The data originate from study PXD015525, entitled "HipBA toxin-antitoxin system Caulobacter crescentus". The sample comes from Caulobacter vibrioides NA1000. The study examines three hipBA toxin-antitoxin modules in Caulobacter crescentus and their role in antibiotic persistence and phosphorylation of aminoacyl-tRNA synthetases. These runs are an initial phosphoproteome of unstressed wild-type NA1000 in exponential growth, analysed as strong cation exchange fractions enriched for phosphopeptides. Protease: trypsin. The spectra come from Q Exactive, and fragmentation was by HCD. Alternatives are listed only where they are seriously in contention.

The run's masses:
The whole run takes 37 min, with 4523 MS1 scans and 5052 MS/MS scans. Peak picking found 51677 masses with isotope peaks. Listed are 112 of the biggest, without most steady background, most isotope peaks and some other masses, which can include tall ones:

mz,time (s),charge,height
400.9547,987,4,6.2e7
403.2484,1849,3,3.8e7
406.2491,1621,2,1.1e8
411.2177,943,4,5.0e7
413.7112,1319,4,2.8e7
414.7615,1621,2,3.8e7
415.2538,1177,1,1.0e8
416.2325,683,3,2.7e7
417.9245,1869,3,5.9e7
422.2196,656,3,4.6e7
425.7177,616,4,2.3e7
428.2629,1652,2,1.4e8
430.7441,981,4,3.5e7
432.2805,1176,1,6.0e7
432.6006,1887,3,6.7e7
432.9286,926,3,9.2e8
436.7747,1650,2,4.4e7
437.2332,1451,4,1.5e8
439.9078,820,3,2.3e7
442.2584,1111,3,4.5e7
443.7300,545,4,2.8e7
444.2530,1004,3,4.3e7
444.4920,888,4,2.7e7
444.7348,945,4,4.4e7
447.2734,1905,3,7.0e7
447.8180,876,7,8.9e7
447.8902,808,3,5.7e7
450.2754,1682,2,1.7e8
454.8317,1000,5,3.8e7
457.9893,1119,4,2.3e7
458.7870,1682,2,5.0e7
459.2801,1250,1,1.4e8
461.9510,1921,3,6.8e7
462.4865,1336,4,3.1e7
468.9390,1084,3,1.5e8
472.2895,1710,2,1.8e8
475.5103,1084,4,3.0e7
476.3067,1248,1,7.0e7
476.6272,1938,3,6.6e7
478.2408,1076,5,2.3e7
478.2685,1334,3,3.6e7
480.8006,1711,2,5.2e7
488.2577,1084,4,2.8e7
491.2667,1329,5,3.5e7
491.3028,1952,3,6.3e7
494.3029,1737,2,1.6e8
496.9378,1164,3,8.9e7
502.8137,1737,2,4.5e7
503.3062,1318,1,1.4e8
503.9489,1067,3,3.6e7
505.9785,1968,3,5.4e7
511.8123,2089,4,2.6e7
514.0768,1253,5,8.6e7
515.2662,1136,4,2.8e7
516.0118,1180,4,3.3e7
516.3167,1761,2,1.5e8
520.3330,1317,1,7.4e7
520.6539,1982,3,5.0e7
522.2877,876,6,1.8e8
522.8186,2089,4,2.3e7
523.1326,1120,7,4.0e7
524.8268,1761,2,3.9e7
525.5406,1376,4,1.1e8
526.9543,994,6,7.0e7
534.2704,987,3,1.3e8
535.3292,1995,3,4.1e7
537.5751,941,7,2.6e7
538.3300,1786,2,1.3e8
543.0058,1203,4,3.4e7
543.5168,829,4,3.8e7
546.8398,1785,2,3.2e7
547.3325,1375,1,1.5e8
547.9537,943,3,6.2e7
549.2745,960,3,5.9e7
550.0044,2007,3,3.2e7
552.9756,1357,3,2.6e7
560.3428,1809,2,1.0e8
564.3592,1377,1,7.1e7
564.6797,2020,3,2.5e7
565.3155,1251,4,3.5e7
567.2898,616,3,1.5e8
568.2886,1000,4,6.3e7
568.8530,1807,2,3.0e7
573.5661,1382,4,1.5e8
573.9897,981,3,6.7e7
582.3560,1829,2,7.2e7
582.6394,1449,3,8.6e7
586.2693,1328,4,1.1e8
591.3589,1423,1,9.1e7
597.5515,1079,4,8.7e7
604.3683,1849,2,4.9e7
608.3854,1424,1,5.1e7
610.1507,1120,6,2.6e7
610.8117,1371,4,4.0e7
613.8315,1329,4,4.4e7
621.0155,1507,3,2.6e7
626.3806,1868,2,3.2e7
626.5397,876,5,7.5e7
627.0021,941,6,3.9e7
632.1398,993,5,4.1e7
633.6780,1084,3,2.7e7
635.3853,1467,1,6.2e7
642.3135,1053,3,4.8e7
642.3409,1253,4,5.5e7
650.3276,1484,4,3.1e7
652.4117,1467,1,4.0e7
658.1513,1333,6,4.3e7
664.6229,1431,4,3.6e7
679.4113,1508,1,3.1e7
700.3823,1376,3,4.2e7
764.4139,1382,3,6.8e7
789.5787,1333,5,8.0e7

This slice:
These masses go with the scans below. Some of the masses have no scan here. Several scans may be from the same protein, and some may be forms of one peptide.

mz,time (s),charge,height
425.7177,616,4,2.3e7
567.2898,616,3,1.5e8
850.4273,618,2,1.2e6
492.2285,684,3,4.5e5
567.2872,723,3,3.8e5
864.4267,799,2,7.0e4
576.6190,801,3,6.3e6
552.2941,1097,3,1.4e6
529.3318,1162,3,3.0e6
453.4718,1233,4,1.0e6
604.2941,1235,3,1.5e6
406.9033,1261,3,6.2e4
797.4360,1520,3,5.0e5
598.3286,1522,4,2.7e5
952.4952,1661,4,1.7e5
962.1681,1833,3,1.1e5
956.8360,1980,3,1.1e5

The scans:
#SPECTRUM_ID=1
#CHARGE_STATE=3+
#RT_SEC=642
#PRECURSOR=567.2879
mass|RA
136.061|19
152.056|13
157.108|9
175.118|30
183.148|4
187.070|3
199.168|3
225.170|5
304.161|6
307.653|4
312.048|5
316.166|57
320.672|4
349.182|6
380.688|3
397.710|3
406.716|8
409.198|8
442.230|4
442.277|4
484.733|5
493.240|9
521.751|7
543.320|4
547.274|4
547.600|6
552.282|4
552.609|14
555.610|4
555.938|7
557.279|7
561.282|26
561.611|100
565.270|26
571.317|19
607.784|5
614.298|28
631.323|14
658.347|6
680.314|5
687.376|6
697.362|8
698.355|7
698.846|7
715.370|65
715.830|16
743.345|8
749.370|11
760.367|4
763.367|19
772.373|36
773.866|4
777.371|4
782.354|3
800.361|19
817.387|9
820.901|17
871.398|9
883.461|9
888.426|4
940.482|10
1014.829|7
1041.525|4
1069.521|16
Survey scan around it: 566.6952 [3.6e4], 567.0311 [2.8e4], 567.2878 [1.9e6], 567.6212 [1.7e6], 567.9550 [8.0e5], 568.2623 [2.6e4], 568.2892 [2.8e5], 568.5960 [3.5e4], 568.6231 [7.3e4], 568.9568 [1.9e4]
Labelled peaks:
mz,ion
175.118,y1 +R
304.161,y2 +E
631.323,y6
316.166,y6²⁺
760.367,y7 +E
380.688,y7²⁺
817.387,y8 +G
409.198,y8²⁺
888.426,y9 +A
493.240,y10²⁺ +P
521.751,y11²⁺ +G
565.270,y12²⁺ +S
680.314,y14²⁺ +TE
715.830,y15²⁺ +A
772.373,y16²⁺ +L
442.277,b4
571.317,b5 +E
658.347,b6 +S
715.370,b7 +G
406.716,b8²⁺ +P
883.461,b9 +A
442.230,b9²⁺
940.482,b10 +G
1069.521,b11 +E
698.846,b15²⁺
763.367,b16²⁺ +E
157.108,y1-H2O
557.279,y5-NH3
614.298,y6-NH3
307.653,y6-NH3²⁺
743.345,y7-NH3
800.361,y8-NH3
871.398,y9-NH3
484.733,y10-NH3²⁺
320.672,b6-H2O²⁺
697.362,b7-H2O
349.182,b7-H2O²⁺
397.710,b8-H2O²⁺
543.320,a5
687.376,a7
1041.525,a11
561.282,parent-H2O³⁺
561.611,parent-NH3³⁺
187.070,internal-GE
Call: RLATESGPAGEGGGRER
Posterior probability: 99%
Protein: Small ribosomal subunit protein uS3 (rpsC, B8H4E0)

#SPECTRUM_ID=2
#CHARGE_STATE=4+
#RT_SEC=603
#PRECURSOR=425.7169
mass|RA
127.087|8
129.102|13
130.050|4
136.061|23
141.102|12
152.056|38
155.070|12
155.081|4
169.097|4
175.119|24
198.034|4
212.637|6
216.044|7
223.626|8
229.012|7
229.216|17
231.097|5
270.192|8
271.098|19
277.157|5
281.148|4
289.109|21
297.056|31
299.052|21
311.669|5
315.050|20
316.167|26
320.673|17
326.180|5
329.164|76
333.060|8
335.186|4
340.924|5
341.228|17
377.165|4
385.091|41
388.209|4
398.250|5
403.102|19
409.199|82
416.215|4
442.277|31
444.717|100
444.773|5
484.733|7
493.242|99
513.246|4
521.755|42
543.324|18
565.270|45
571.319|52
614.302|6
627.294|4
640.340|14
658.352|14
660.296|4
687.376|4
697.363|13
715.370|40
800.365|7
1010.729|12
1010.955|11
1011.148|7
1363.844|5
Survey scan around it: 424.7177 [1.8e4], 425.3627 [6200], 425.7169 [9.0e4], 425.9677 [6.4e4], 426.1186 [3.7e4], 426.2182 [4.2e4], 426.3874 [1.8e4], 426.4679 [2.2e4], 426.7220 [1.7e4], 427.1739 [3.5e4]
Same neutral mass as scan 1, in a different charge state. Shared peaks include that scan's b6, b7, y1, y6²⁺, y8²⁺, y10²⁺, y11²⁺ and y12²⁺.
Labelled peaks:
mz,ion
175.119,y1 +R
316.167,y6²⁺
409.199,y8²⁺ +GE
444.717,y9²⁺ +A
493.242,y10²⁺ +P
329.164,y10³⁺
521.755,y11²⁺ +G
565.270,y12²⁺ +S
270.192,b2 +RL
341.228,b3 +A
442.277,b4 +T
571.319,b5 +E
658.352,b6 +S
715.370,b7 +G
614.302,y6-NH3
800.365,y8-NH3
484.733,y10-NH3²⁺
513.246,y11-NH3²⁺
127.087,b2-NH3²⁺
212.637,b4-H2O²⁺
277.157,b5-H2O²⁺
640.340,b6-H2O
320.673,b6-H2O²⁺
697.363,b7-H2O
543.324,a5
687.376,a7
141.102,internal-PA-CO
155.081,internal-GP
169.097,internal-PA
231.097,internal-TE
Call: RLATESGPAGEGGGRER
Posterior probability: 99%
Protein: Small ribosomal subunit protein uS3 (rpsC, B8H4E0)

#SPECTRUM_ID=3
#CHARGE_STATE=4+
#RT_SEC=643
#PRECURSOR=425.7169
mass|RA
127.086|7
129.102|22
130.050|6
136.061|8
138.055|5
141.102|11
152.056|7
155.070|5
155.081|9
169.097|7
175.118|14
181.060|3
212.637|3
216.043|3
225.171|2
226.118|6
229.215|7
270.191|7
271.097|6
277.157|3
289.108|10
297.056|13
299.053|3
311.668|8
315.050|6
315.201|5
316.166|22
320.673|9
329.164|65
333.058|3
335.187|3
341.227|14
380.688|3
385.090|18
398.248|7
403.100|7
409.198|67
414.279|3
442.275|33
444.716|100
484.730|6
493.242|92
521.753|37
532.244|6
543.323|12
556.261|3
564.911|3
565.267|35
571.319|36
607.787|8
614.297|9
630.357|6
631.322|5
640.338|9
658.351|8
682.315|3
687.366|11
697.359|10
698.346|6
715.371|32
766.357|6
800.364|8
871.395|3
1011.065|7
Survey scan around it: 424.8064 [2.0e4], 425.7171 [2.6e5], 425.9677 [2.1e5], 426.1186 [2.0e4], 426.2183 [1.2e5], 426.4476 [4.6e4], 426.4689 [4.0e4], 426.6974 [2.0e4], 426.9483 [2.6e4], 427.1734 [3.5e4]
Same precursor as scan 2. Recurring here: that scan's y1, y6²⁺, y8²⁺, y9²⁺, y10²⁺, y10³⁺, y11²⁺ and y12²⁺.
Labelled peaks:
mz,ion
175.118,y1 +R
631.322,y6
316.166,y6²⁺
380.688,y7²⁺ +E
409.198,y8²⁺ +G
444.716,y9²⁺ +A
493.242,y10²⁺ +P
329.164,y10³⁺
521.753,y11²⁺ +G
565.267,y12²⁺ +S
270.191,b2 +RL
341.227,b3 +A
442.275,b4 +T
571.319,b5 +E
658.351,b6 +S
715.371,b7 +G
614.297,y6-NH3
800.364,y8-NH3
871.395,y9-NH3
484.730,y10-NH3²⁺
556.261,y12-H2O²⁺
127.086,b2-NH3²⁺
212.637,b4-H2O²⁺
277.157,b5-H2O²⁺
640.338,b6-H2O
320.673,b6-H2O²⁺
697.359,b7-H2O
698.346,b7-NH3
414.279,a4
543.323,a5
630.357,a6
141.102,internal-PA-CO
155.081,internal-GP
169.097,internal-PA
226.118,internal-GPA
Call: RLATESGPAGEGGGRER
Posterior probability: 99%
Protein: Small ribosomal subunit protein uS3 (rpsC, B8H4E0)

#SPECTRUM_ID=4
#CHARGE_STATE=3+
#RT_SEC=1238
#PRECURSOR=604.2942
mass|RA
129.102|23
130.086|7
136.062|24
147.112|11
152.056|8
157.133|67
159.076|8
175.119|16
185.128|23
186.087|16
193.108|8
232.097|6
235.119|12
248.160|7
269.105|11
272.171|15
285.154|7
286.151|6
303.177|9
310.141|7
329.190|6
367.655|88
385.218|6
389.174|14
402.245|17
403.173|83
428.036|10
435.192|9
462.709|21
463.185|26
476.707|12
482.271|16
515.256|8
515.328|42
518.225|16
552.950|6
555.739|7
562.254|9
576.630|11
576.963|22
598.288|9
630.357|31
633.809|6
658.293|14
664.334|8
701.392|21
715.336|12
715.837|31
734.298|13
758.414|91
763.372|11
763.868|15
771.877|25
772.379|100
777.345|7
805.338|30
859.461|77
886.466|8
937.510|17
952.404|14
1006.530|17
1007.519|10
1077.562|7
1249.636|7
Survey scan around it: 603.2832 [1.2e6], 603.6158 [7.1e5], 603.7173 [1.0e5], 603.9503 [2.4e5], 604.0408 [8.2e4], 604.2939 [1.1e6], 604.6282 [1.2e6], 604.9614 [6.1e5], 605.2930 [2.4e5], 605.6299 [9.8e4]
Labelled peaks:
mz,ion
175.119,y1 +R
303.177,y2 +Q
402.245,y3 +V
515.328,y4 +L
630.357,y5 +D
701.392,y6 +A
758.414,y7 +G
859.461,y8 +T
1006.530,y9 +F
1077.562,y10 +A
771.877,y15²⁺
269.105,b2 +HM
463.185,b4 +GH
232.097,b4²⁺
562.254,b5 +V
310.141,b6²⁺ +G
734.298,b7 +D
367.655,b7²⁺
805.338,b8 +A
403.173,b8²⁺
952.404,b9 +F
476.707,b9²⁺
555.739,b11²⁺ +TG
286.151,y2-NH3
385.218,y3-NH3
763.372,y15-NH3²⁺
518.225,b10-H2O²⁺
435.192,a4
777.345,a8
598.288,parent-H2O³⁺
159.076,internal-TG
763.868,y15-NH3²⁺ 13C
Call: HMGHVGDAFTGADLVQR
Posterior probability: 99%
Protein: Amidophosphoribosyltransferase (purF, A0A0H3C8U0)

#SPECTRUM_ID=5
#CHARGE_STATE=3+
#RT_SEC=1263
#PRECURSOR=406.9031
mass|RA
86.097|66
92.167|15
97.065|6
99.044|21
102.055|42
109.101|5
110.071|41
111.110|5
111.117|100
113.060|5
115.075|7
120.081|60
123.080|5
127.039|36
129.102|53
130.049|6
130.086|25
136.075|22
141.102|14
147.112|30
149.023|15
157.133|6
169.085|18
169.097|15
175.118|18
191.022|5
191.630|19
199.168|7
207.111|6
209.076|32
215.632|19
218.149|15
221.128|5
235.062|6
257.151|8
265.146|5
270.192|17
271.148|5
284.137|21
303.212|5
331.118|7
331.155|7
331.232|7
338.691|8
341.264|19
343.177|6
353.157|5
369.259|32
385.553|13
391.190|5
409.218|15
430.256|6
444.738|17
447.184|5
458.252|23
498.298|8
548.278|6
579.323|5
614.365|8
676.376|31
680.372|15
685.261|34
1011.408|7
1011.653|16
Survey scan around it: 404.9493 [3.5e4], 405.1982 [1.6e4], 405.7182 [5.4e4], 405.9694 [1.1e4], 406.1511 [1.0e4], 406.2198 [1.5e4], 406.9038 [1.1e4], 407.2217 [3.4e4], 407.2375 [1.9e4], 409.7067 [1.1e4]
Labelled peaks: nothing assigned
Call: no reliable match

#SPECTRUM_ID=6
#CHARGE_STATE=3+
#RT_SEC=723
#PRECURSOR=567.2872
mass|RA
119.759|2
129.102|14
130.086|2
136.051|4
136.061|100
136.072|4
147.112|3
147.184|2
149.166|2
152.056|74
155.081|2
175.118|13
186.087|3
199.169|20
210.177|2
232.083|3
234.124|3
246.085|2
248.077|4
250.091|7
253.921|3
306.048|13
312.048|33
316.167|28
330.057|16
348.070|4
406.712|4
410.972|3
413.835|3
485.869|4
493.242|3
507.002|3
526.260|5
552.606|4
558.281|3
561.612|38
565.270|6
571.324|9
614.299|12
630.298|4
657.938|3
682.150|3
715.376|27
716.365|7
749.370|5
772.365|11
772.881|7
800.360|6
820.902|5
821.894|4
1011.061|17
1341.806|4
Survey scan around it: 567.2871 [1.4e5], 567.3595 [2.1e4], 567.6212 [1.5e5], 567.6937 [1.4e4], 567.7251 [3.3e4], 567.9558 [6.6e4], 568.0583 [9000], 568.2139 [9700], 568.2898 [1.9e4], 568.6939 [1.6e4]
Same neutral mass as scan 2, in a different charge state, but 2 min later. The peaks in common include scan 2's b5, b7, y1, y6²⁺, y10²⁺ and y12²⁺.
Labelled peaks:
mz,ion
175.118,y1 +R
316.167,y6²⁺
493.242,y10²⁺
565.270,y12²⁺ +SG
772.365,y16²⁺
571.324,b5
715.376,b7 +SG
406.712,b8²⁺ +P
614.299,y6-NH3
800.360,y8-NH3
526.260,b11-H2O²⁺
561.612,parent-NH3³⁺
Call: RLATESGPAGEGGGRER
Posterior probability: 90%
Protein: Small ribosomal subunit protein uS3 (rpsC, B8H4E0)

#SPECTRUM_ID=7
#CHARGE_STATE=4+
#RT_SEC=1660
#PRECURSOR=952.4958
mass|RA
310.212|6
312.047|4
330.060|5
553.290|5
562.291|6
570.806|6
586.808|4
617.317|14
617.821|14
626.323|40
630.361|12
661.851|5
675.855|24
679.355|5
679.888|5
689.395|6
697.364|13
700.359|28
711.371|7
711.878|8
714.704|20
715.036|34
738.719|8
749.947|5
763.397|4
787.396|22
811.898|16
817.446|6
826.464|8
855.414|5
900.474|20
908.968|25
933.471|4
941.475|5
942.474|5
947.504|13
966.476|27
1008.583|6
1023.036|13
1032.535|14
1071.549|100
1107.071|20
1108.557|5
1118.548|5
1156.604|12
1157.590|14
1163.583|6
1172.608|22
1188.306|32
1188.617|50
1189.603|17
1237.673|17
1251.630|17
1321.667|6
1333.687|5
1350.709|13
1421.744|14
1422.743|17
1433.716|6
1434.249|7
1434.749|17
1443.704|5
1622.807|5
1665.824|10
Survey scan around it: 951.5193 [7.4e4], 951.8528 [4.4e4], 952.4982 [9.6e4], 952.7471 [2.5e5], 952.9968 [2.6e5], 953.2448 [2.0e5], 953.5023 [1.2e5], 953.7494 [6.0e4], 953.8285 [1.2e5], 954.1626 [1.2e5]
Labelled peaks:
mz,ion
700.359,y6
787.396,y7 +S
900.474,y8 +L
908.968,y17²⁺
966.476,y18²⁺ +D
1023.036,y19²⁺ +L
1071.549,y20²⁺ +P
714.704,y20³⁺
1107.071,y21²⁺ +A
1156.604,y22²⁺ +V
1433.716,y27²⁺
941.475,b8
1237.673,y11-H2O
310.212,internal-PLV
697.364,internal-PLVYSH
715.036,y20³⁺ 13C
942.474,b8 13C
Call: MIPLVYSHPEVTQVAPLDGSGGRFQNILSPEQQAK
Posterior probability: 90%
Protein: ABC-type transporter, permease component (CCNA_02172, A0A0H3C964)

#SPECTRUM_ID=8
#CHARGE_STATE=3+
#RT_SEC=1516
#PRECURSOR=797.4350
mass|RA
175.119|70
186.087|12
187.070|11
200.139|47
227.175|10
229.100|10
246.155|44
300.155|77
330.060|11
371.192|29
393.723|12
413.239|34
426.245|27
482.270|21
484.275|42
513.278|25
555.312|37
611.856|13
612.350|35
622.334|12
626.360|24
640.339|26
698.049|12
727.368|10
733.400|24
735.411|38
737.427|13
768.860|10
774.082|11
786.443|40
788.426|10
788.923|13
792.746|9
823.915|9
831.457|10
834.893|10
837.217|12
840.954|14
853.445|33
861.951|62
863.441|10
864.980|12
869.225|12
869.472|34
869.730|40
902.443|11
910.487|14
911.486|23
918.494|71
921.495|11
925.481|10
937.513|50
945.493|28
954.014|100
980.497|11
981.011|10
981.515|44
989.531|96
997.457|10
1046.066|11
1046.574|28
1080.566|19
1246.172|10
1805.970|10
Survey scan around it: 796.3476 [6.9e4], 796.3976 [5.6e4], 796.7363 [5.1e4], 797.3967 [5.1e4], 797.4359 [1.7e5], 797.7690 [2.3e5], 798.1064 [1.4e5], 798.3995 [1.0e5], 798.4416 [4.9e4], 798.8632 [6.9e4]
Labelled peaks:
mz,ion
175.119,y1 +R
611.856,y12²⁺
733.400,y14²⁺ +NE
861.951,y16²⁺ +EQ
918.494,y17²⁺ +L
954.014,y18²⁺ +A
989.531,y19²⁺ +A
1046.066,y20²⁺ +L
735.411,y21³⁺ +L
187.070,b2 +AD
300.155,b3 +L
413.239,b4 +L
484.275,b5 +A
555.312,b6 +A
945.493,b19²⁺
788.426,y15-H2O²⁺
788.923,y15-NH3²⁺
853.445,y16-NH3²⁺
981.011,y19-NH3²⁺
227.175,internal-LL
371.192,internal-LEQ
Call: ADLLAALEQNEASAPAARPGLRR
Posterior probability: 90%
Protein: Bifunctional uridylyltransferase/uridylyl-removing enzyme (glnD, B8GWX0)

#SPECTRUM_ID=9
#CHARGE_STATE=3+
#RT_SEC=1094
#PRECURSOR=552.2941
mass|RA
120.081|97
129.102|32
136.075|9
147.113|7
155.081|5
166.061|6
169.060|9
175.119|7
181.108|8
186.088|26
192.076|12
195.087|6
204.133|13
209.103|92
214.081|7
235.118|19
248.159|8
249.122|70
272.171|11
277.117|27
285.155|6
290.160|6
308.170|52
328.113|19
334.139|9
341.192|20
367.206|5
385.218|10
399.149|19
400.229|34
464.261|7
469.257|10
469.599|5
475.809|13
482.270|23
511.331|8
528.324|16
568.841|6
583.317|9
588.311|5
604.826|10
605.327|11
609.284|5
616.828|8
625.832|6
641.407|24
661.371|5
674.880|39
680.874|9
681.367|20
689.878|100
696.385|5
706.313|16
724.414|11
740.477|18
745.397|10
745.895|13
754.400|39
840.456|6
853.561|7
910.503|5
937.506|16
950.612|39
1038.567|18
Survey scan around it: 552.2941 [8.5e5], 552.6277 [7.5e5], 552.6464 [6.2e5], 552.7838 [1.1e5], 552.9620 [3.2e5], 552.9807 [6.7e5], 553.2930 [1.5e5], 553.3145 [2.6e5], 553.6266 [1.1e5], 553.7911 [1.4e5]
Labelled peaks:
mz,ion
147.113,y1 +K
204.133,y2 +G
341.192,y3 +H
604.826,y10²⁺
661.371,y11²⁺ +L
689.878,y12²⁺ +G
754.400,y13²⁺ +E
277.117,b2 +FE
334.139,b3 +G
129.102,y1-H2O
680.874,y12-H2O²⁺
681.367,y12-NH3²⁺
745.397,y13-H2O²⁺
249.122,a2
120.081,imm F
605.327,y10²⁺ 13C
745.895,y13-H2O²⁺ 13C
Call: FEGLLRNENLQHGK
Posterior probability: 99%
Protein: TetR-family transcriptional regulator (CCNA_02691, A0A0H3CAH4)
Likely also present: AHVPDDAPIVLKPGAR (3+, m/z 552.65): y1 175.119, b2 209.103, b3 308.170, y4 400.229, y5 528.324, y6 641.407, b7 706.313, y7 740.477, y8 853.561, y9 950.612

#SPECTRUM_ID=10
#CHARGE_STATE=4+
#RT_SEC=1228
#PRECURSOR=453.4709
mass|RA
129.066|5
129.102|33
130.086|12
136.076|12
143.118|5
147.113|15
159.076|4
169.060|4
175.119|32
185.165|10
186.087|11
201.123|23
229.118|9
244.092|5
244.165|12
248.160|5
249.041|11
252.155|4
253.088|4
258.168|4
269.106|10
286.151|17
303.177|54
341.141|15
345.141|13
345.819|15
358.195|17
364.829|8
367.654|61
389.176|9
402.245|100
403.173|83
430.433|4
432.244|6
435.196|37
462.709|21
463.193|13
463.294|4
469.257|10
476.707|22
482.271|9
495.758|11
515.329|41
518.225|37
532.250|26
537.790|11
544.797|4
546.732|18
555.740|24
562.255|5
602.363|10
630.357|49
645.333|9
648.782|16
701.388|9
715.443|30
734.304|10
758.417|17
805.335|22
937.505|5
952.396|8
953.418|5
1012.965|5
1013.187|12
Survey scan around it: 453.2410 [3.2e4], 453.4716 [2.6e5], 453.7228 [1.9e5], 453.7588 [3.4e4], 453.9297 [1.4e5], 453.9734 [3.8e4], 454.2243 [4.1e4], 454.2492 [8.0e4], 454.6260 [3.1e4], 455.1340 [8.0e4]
The same neutral mass as scan 4, at another charge and at about the same time. Recurring here: scan 4's b11²⁺, y1, y2, y3, y4, y5, y6 and y7.
Labelled peaks:
mz,ion
175.119,y1 +R
303.177,y2 +Q
402.245,y3 +V
515.329,y4 +L
258.168,y4²⁺
630.357,y5 +D
701.388,y6 +A
758.417,y7 +G
269.106,b2 +HM
562.255,b5 +GHV
734.304,b7 +GD
367.654,b7²⁺
805.335,b8 +A
403.173,b8²⁺
476.707,b9²⁺ +F
555.740,b11²⁺ +TG
286.151,y2-NH3
518.225,b10-H2O²⁺
546.732,b11-H2O²⁺
129.066,internal-GA
159.076,internal-TG
201.123,internal-DL-CO
229.118,internal-DL
244.092,internal-GDA
345.141,internal-TGAD
Call: HMGHVGDAFTGADLVQR
Posterior probability: 99%
Protein: Amidophosphoribosyltransferase (purF, A0A0H3C8U0)
Likely also present: RYDPILARLDK (3+, m/z 453.93): y1 147.113, b3 435.196, b4 532.250, y5 602.363, b5 645.333, y6 715.443

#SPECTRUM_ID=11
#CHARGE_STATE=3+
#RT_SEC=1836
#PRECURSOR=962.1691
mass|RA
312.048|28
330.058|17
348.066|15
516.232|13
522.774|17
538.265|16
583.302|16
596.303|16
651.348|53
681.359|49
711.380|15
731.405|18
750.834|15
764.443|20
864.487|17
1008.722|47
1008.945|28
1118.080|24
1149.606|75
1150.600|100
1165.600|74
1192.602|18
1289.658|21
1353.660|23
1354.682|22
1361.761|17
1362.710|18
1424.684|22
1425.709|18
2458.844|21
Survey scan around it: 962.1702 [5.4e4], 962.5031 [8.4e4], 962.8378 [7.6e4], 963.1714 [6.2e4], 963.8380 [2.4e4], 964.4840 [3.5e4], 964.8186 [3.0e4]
Labelled peaks:
mz,ion
864.487,y8
1165.600,y11 +PGM(ox)
583.302,y11²⁺
1353.660,y13 +GM
1424.684,y14 +A
538.265,b5
651.348,b6 +I
522.774,b10²⁺
596.303,b11²⁺ +F
681.359,b13²⁺ +LG
1289.658,y13-CH4SO
Call: IETHGIPPQAFLGVAGMPGM(ox)TAYAGLLR
Posterior probability: 85%
Protein: NAD/NADH-dependent eicosanoid dehydrogenase (CCNA_02095, A0A0H3C864)

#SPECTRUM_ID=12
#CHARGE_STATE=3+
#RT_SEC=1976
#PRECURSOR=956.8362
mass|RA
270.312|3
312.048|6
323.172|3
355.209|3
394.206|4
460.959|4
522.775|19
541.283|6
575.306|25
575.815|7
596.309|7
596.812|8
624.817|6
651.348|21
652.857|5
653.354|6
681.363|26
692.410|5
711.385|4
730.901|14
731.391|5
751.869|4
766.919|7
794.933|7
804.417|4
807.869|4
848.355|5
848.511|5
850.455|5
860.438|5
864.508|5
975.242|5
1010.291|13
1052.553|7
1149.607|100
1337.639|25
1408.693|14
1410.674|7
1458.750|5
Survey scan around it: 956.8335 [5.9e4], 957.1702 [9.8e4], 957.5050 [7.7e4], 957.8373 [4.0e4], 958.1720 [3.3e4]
Compared with scan 11, this peptide measures about 16.00 Da lighter. Shared peaks include scan 11's b6, b10²⁺, b11²⁺ and b13²⁺. Shifted by that mass, divided by the ion's charge: that scan's y11 to 1149.607, y11²⁺ to 575.306, y14 to 1408.693.
Labelled peaks:
mz,ion
692.410,y6
864.508,y8 +TA
1052.553,y10 +GM
1149.607,y11 +P
575.306,y11²⁺
1408.693,y14 +AGM
651.348,b6
522.775,b10²⁺
596.309,b11²⁺ +F
652.857,b12²⁺ +L
681.363,b13²⁺ +G
730.901,b14²⁺ +V
794.933,b16²⁺ +AG
860.438,b17²⁺ +M
323.172,internal-PPQ
394.206,internal-PPQA
596.812,b11²⁺ 13C
653.354,b12²⁺ 13C
Call: IETHGIPPQAFLGVAGMPGMTAYAGLLR
Posterior probability: 90%
Protein: NAD/NADH-dependent eicosanoid dehydrogenase (CCNA_02095, A0A0H3C864)

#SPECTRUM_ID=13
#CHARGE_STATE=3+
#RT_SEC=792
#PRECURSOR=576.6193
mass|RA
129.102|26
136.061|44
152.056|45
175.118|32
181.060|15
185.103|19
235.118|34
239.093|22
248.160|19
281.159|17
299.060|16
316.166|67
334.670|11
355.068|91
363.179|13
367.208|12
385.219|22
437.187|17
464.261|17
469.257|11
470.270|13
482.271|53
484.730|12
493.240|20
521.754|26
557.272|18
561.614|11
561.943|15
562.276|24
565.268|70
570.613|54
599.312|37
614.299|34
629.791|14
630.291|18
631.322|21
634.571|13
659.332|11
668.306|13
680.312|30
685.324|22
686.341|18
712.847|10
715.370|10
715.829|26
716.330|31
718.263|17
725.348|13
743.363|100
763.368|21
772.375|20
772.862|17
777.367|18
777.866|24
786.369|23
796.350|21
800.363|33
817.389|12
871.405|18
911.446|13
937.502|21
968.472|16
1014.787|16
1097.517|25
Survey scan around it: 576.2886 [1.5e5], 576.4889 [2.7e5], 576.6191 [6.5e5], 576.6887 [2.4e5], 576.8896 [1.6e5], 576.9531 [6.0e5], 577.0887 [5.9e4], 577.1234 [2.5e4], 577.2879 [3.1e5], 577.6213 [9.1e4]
Compared with scan 1, this peptide measures about 27.99 Da heavier. Shared peaks include that scan's y6²⁺, y8, y10²⁺, y11²⁺, y12²⁺, y14²⁺, y15²⁺ and y16²⁺. Moved by the same mass: that scan's b4 to 470.270, b5 to 599.312, b6 to 686.341, b7 to 743.363, b9 to 911.446.
Labelled peaks:
mz,ion
175.118,y1 +R
631.322,y6
316.166,y6²⁺
817.389,y8 +GE
493.240,y10²⁺ +PA
521.754,y11²⁺ +G
565.268,y12²⁺ +S
629.791,y13²⁺ +E
680.312,y14²⁺ +T
715.829,y15²⁺ +A
772.375,y16²⁺ +L
185.103,b1 +(fo)-R
470.270,b4 +LAT
599.312,b5 +E
686.341,b6 +S
743.363,b7 +G
911.446,b9 +PA
968.472,b10 +G
1097.517,b11 +E
712.847,b15²⁺
777.367,b16²⁺ +E
557.272,y5-NH3
614.299,y6-NH3
800.363,y8-NH3
871.405,y9-NH3
484.730,y10-NH3²⁺
763.368,y16-H2O²⁺
281.159,b2-NH3
334.670,b6-H2O²⁺
725.348,b7-H2O
363.179,b7-H2O²⁺
715.370,a7
570.613,parent-H2O³⁺
630.291,y13²⁺ 13C
716.330,y15²⁺ 13C
777.866,b16²⁺ 13C
Call: (fo)-RLATESGPAGEGGGRER
Posterior probability: 85%
Protein: Small ribosomal subunit protein uS3 (rpsC, B8H4E0)

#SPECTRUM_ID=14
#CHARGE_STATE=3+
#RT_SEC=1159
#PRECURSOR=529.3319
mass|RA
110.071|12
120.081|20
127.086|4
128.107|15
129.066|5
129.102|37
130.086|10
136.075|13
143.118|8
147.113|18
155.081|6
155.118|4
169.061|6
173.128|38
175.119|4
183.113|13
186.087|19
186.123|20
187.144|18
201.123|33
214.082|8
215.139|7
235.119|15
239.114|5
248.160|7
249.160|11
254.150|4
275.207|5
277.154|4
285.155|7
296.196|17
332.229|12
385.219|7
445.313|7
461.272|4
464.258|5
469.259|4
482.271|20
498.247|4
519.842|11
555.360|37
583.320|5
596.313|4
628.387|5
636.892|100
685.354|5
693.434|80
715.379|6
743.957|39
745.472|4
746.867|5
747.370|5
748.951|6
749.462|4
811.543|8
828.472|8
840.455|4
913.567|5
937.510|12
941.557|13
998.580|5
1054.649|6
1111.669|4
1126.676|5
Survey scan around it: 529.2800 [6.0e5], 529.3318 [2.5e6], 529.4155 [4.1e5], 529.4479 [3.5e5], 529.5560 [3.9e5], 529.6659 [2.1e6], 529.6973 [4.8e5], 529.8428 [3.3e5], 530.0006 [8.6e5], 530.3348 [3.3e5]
Labelled peaks:
mz,ion
147.113,y1 +K
275.207,y2 +K
332.229,y3 +G
445.313,y4 +I
811.543,y8
519.842,y10²⁺ +AR
555.360,y11²⁺ +A
636.892,y12²⁺ +Y
693.434,y13²⁺ +I
743.957,y14²⁺ +T
201.123,b2 +VT
129.102,y1-H2O
130.086,y1-NH3
183.113,b2-H2O
296.196,b3-H2O
173.128,a2
127.086,internal-PG-CO
155.081,internal-PG
186.123,internal-GK
187.144,internal-TI-CO
215.139,internal-TI
249.160,internal-IY-CO
254.150,internal-PGV
277.154,internal-IY
136.075,imm Y
Call: VTIYAARPGVIIGKK
Posterior probability: 99%
Protein: Small ribosomal subunit protein uS3 (rpsC, B8H4E0)

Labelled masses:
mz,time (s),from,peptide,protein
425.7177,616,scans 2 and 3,RLATESGPAGEGGGRER,rpsC
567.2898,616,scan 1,RLATESGPAGEGGGRER,rpsC
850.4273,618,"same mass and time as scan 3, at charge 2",RLATESGPAGEGGGRER,rpsC
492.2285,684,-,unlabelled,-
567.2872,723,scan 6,RLATESGPAGEGGGRER,rpsC
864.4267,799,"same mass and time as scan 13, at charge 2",(fo)-RLATESGPAGEGGGRER,rpsC
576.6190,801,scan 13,(fo)-RLATESGPAGEGGGRER,rpsC
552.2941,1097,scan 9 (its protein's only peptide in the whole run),FEGLLRNENLQHGK,TetR-family transcriptional regulator (A0A0H3CAH4) (rests on one peptide)
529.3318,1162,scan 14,VTIYAARPGVIIGKK,rpsC
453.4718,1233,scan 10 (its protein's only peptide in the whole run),HMGHVGDAFTGADLVQR,purF (rests on one peptide)
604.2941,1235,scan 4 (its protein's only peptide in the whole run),HMGHVGDAFTGADLVQR,purF (rests on one peptide)
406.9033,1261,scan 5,unlabelled,-
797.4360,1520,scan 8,ADLLAALEQNEASAPAARPGLRR,glnD
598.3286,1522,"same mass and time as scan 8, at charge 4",ADLLAALEQNEASAPAARPGLRR,glnD
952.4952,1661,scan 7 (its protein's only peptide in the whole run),MIPLVYSHPEVTQVAPLDGSGGRFQNILSPEQQAK,"ABC-type transporter, permease component (A0A0H3C964) (rests on one peptide)"
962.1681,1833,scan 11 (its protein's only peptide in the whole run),IETHGIPPQAFLGVAGMPGM(ox)TAYAGLLR,NAD/NADH-dependent eicosanoid dehydrogenase (A0A0H3C864) (rests on one peptide)
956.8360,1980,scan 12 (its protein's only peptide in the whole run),IETHGIPPQAFLGVAGMPGMTAYAGLLR,NAD/NADH-dependent eicosanoid dehydrogenase (A0A0H3C864) (rests on one peptide)

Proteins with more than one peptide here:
- Scans 1, 2, 3, 6, 13 and 14: 2 peptides of Small ribosomal subunit protein uS3 (rpsC, B8H4E0). These scans cover residues 66-80 and 218-234 of its 250 residues.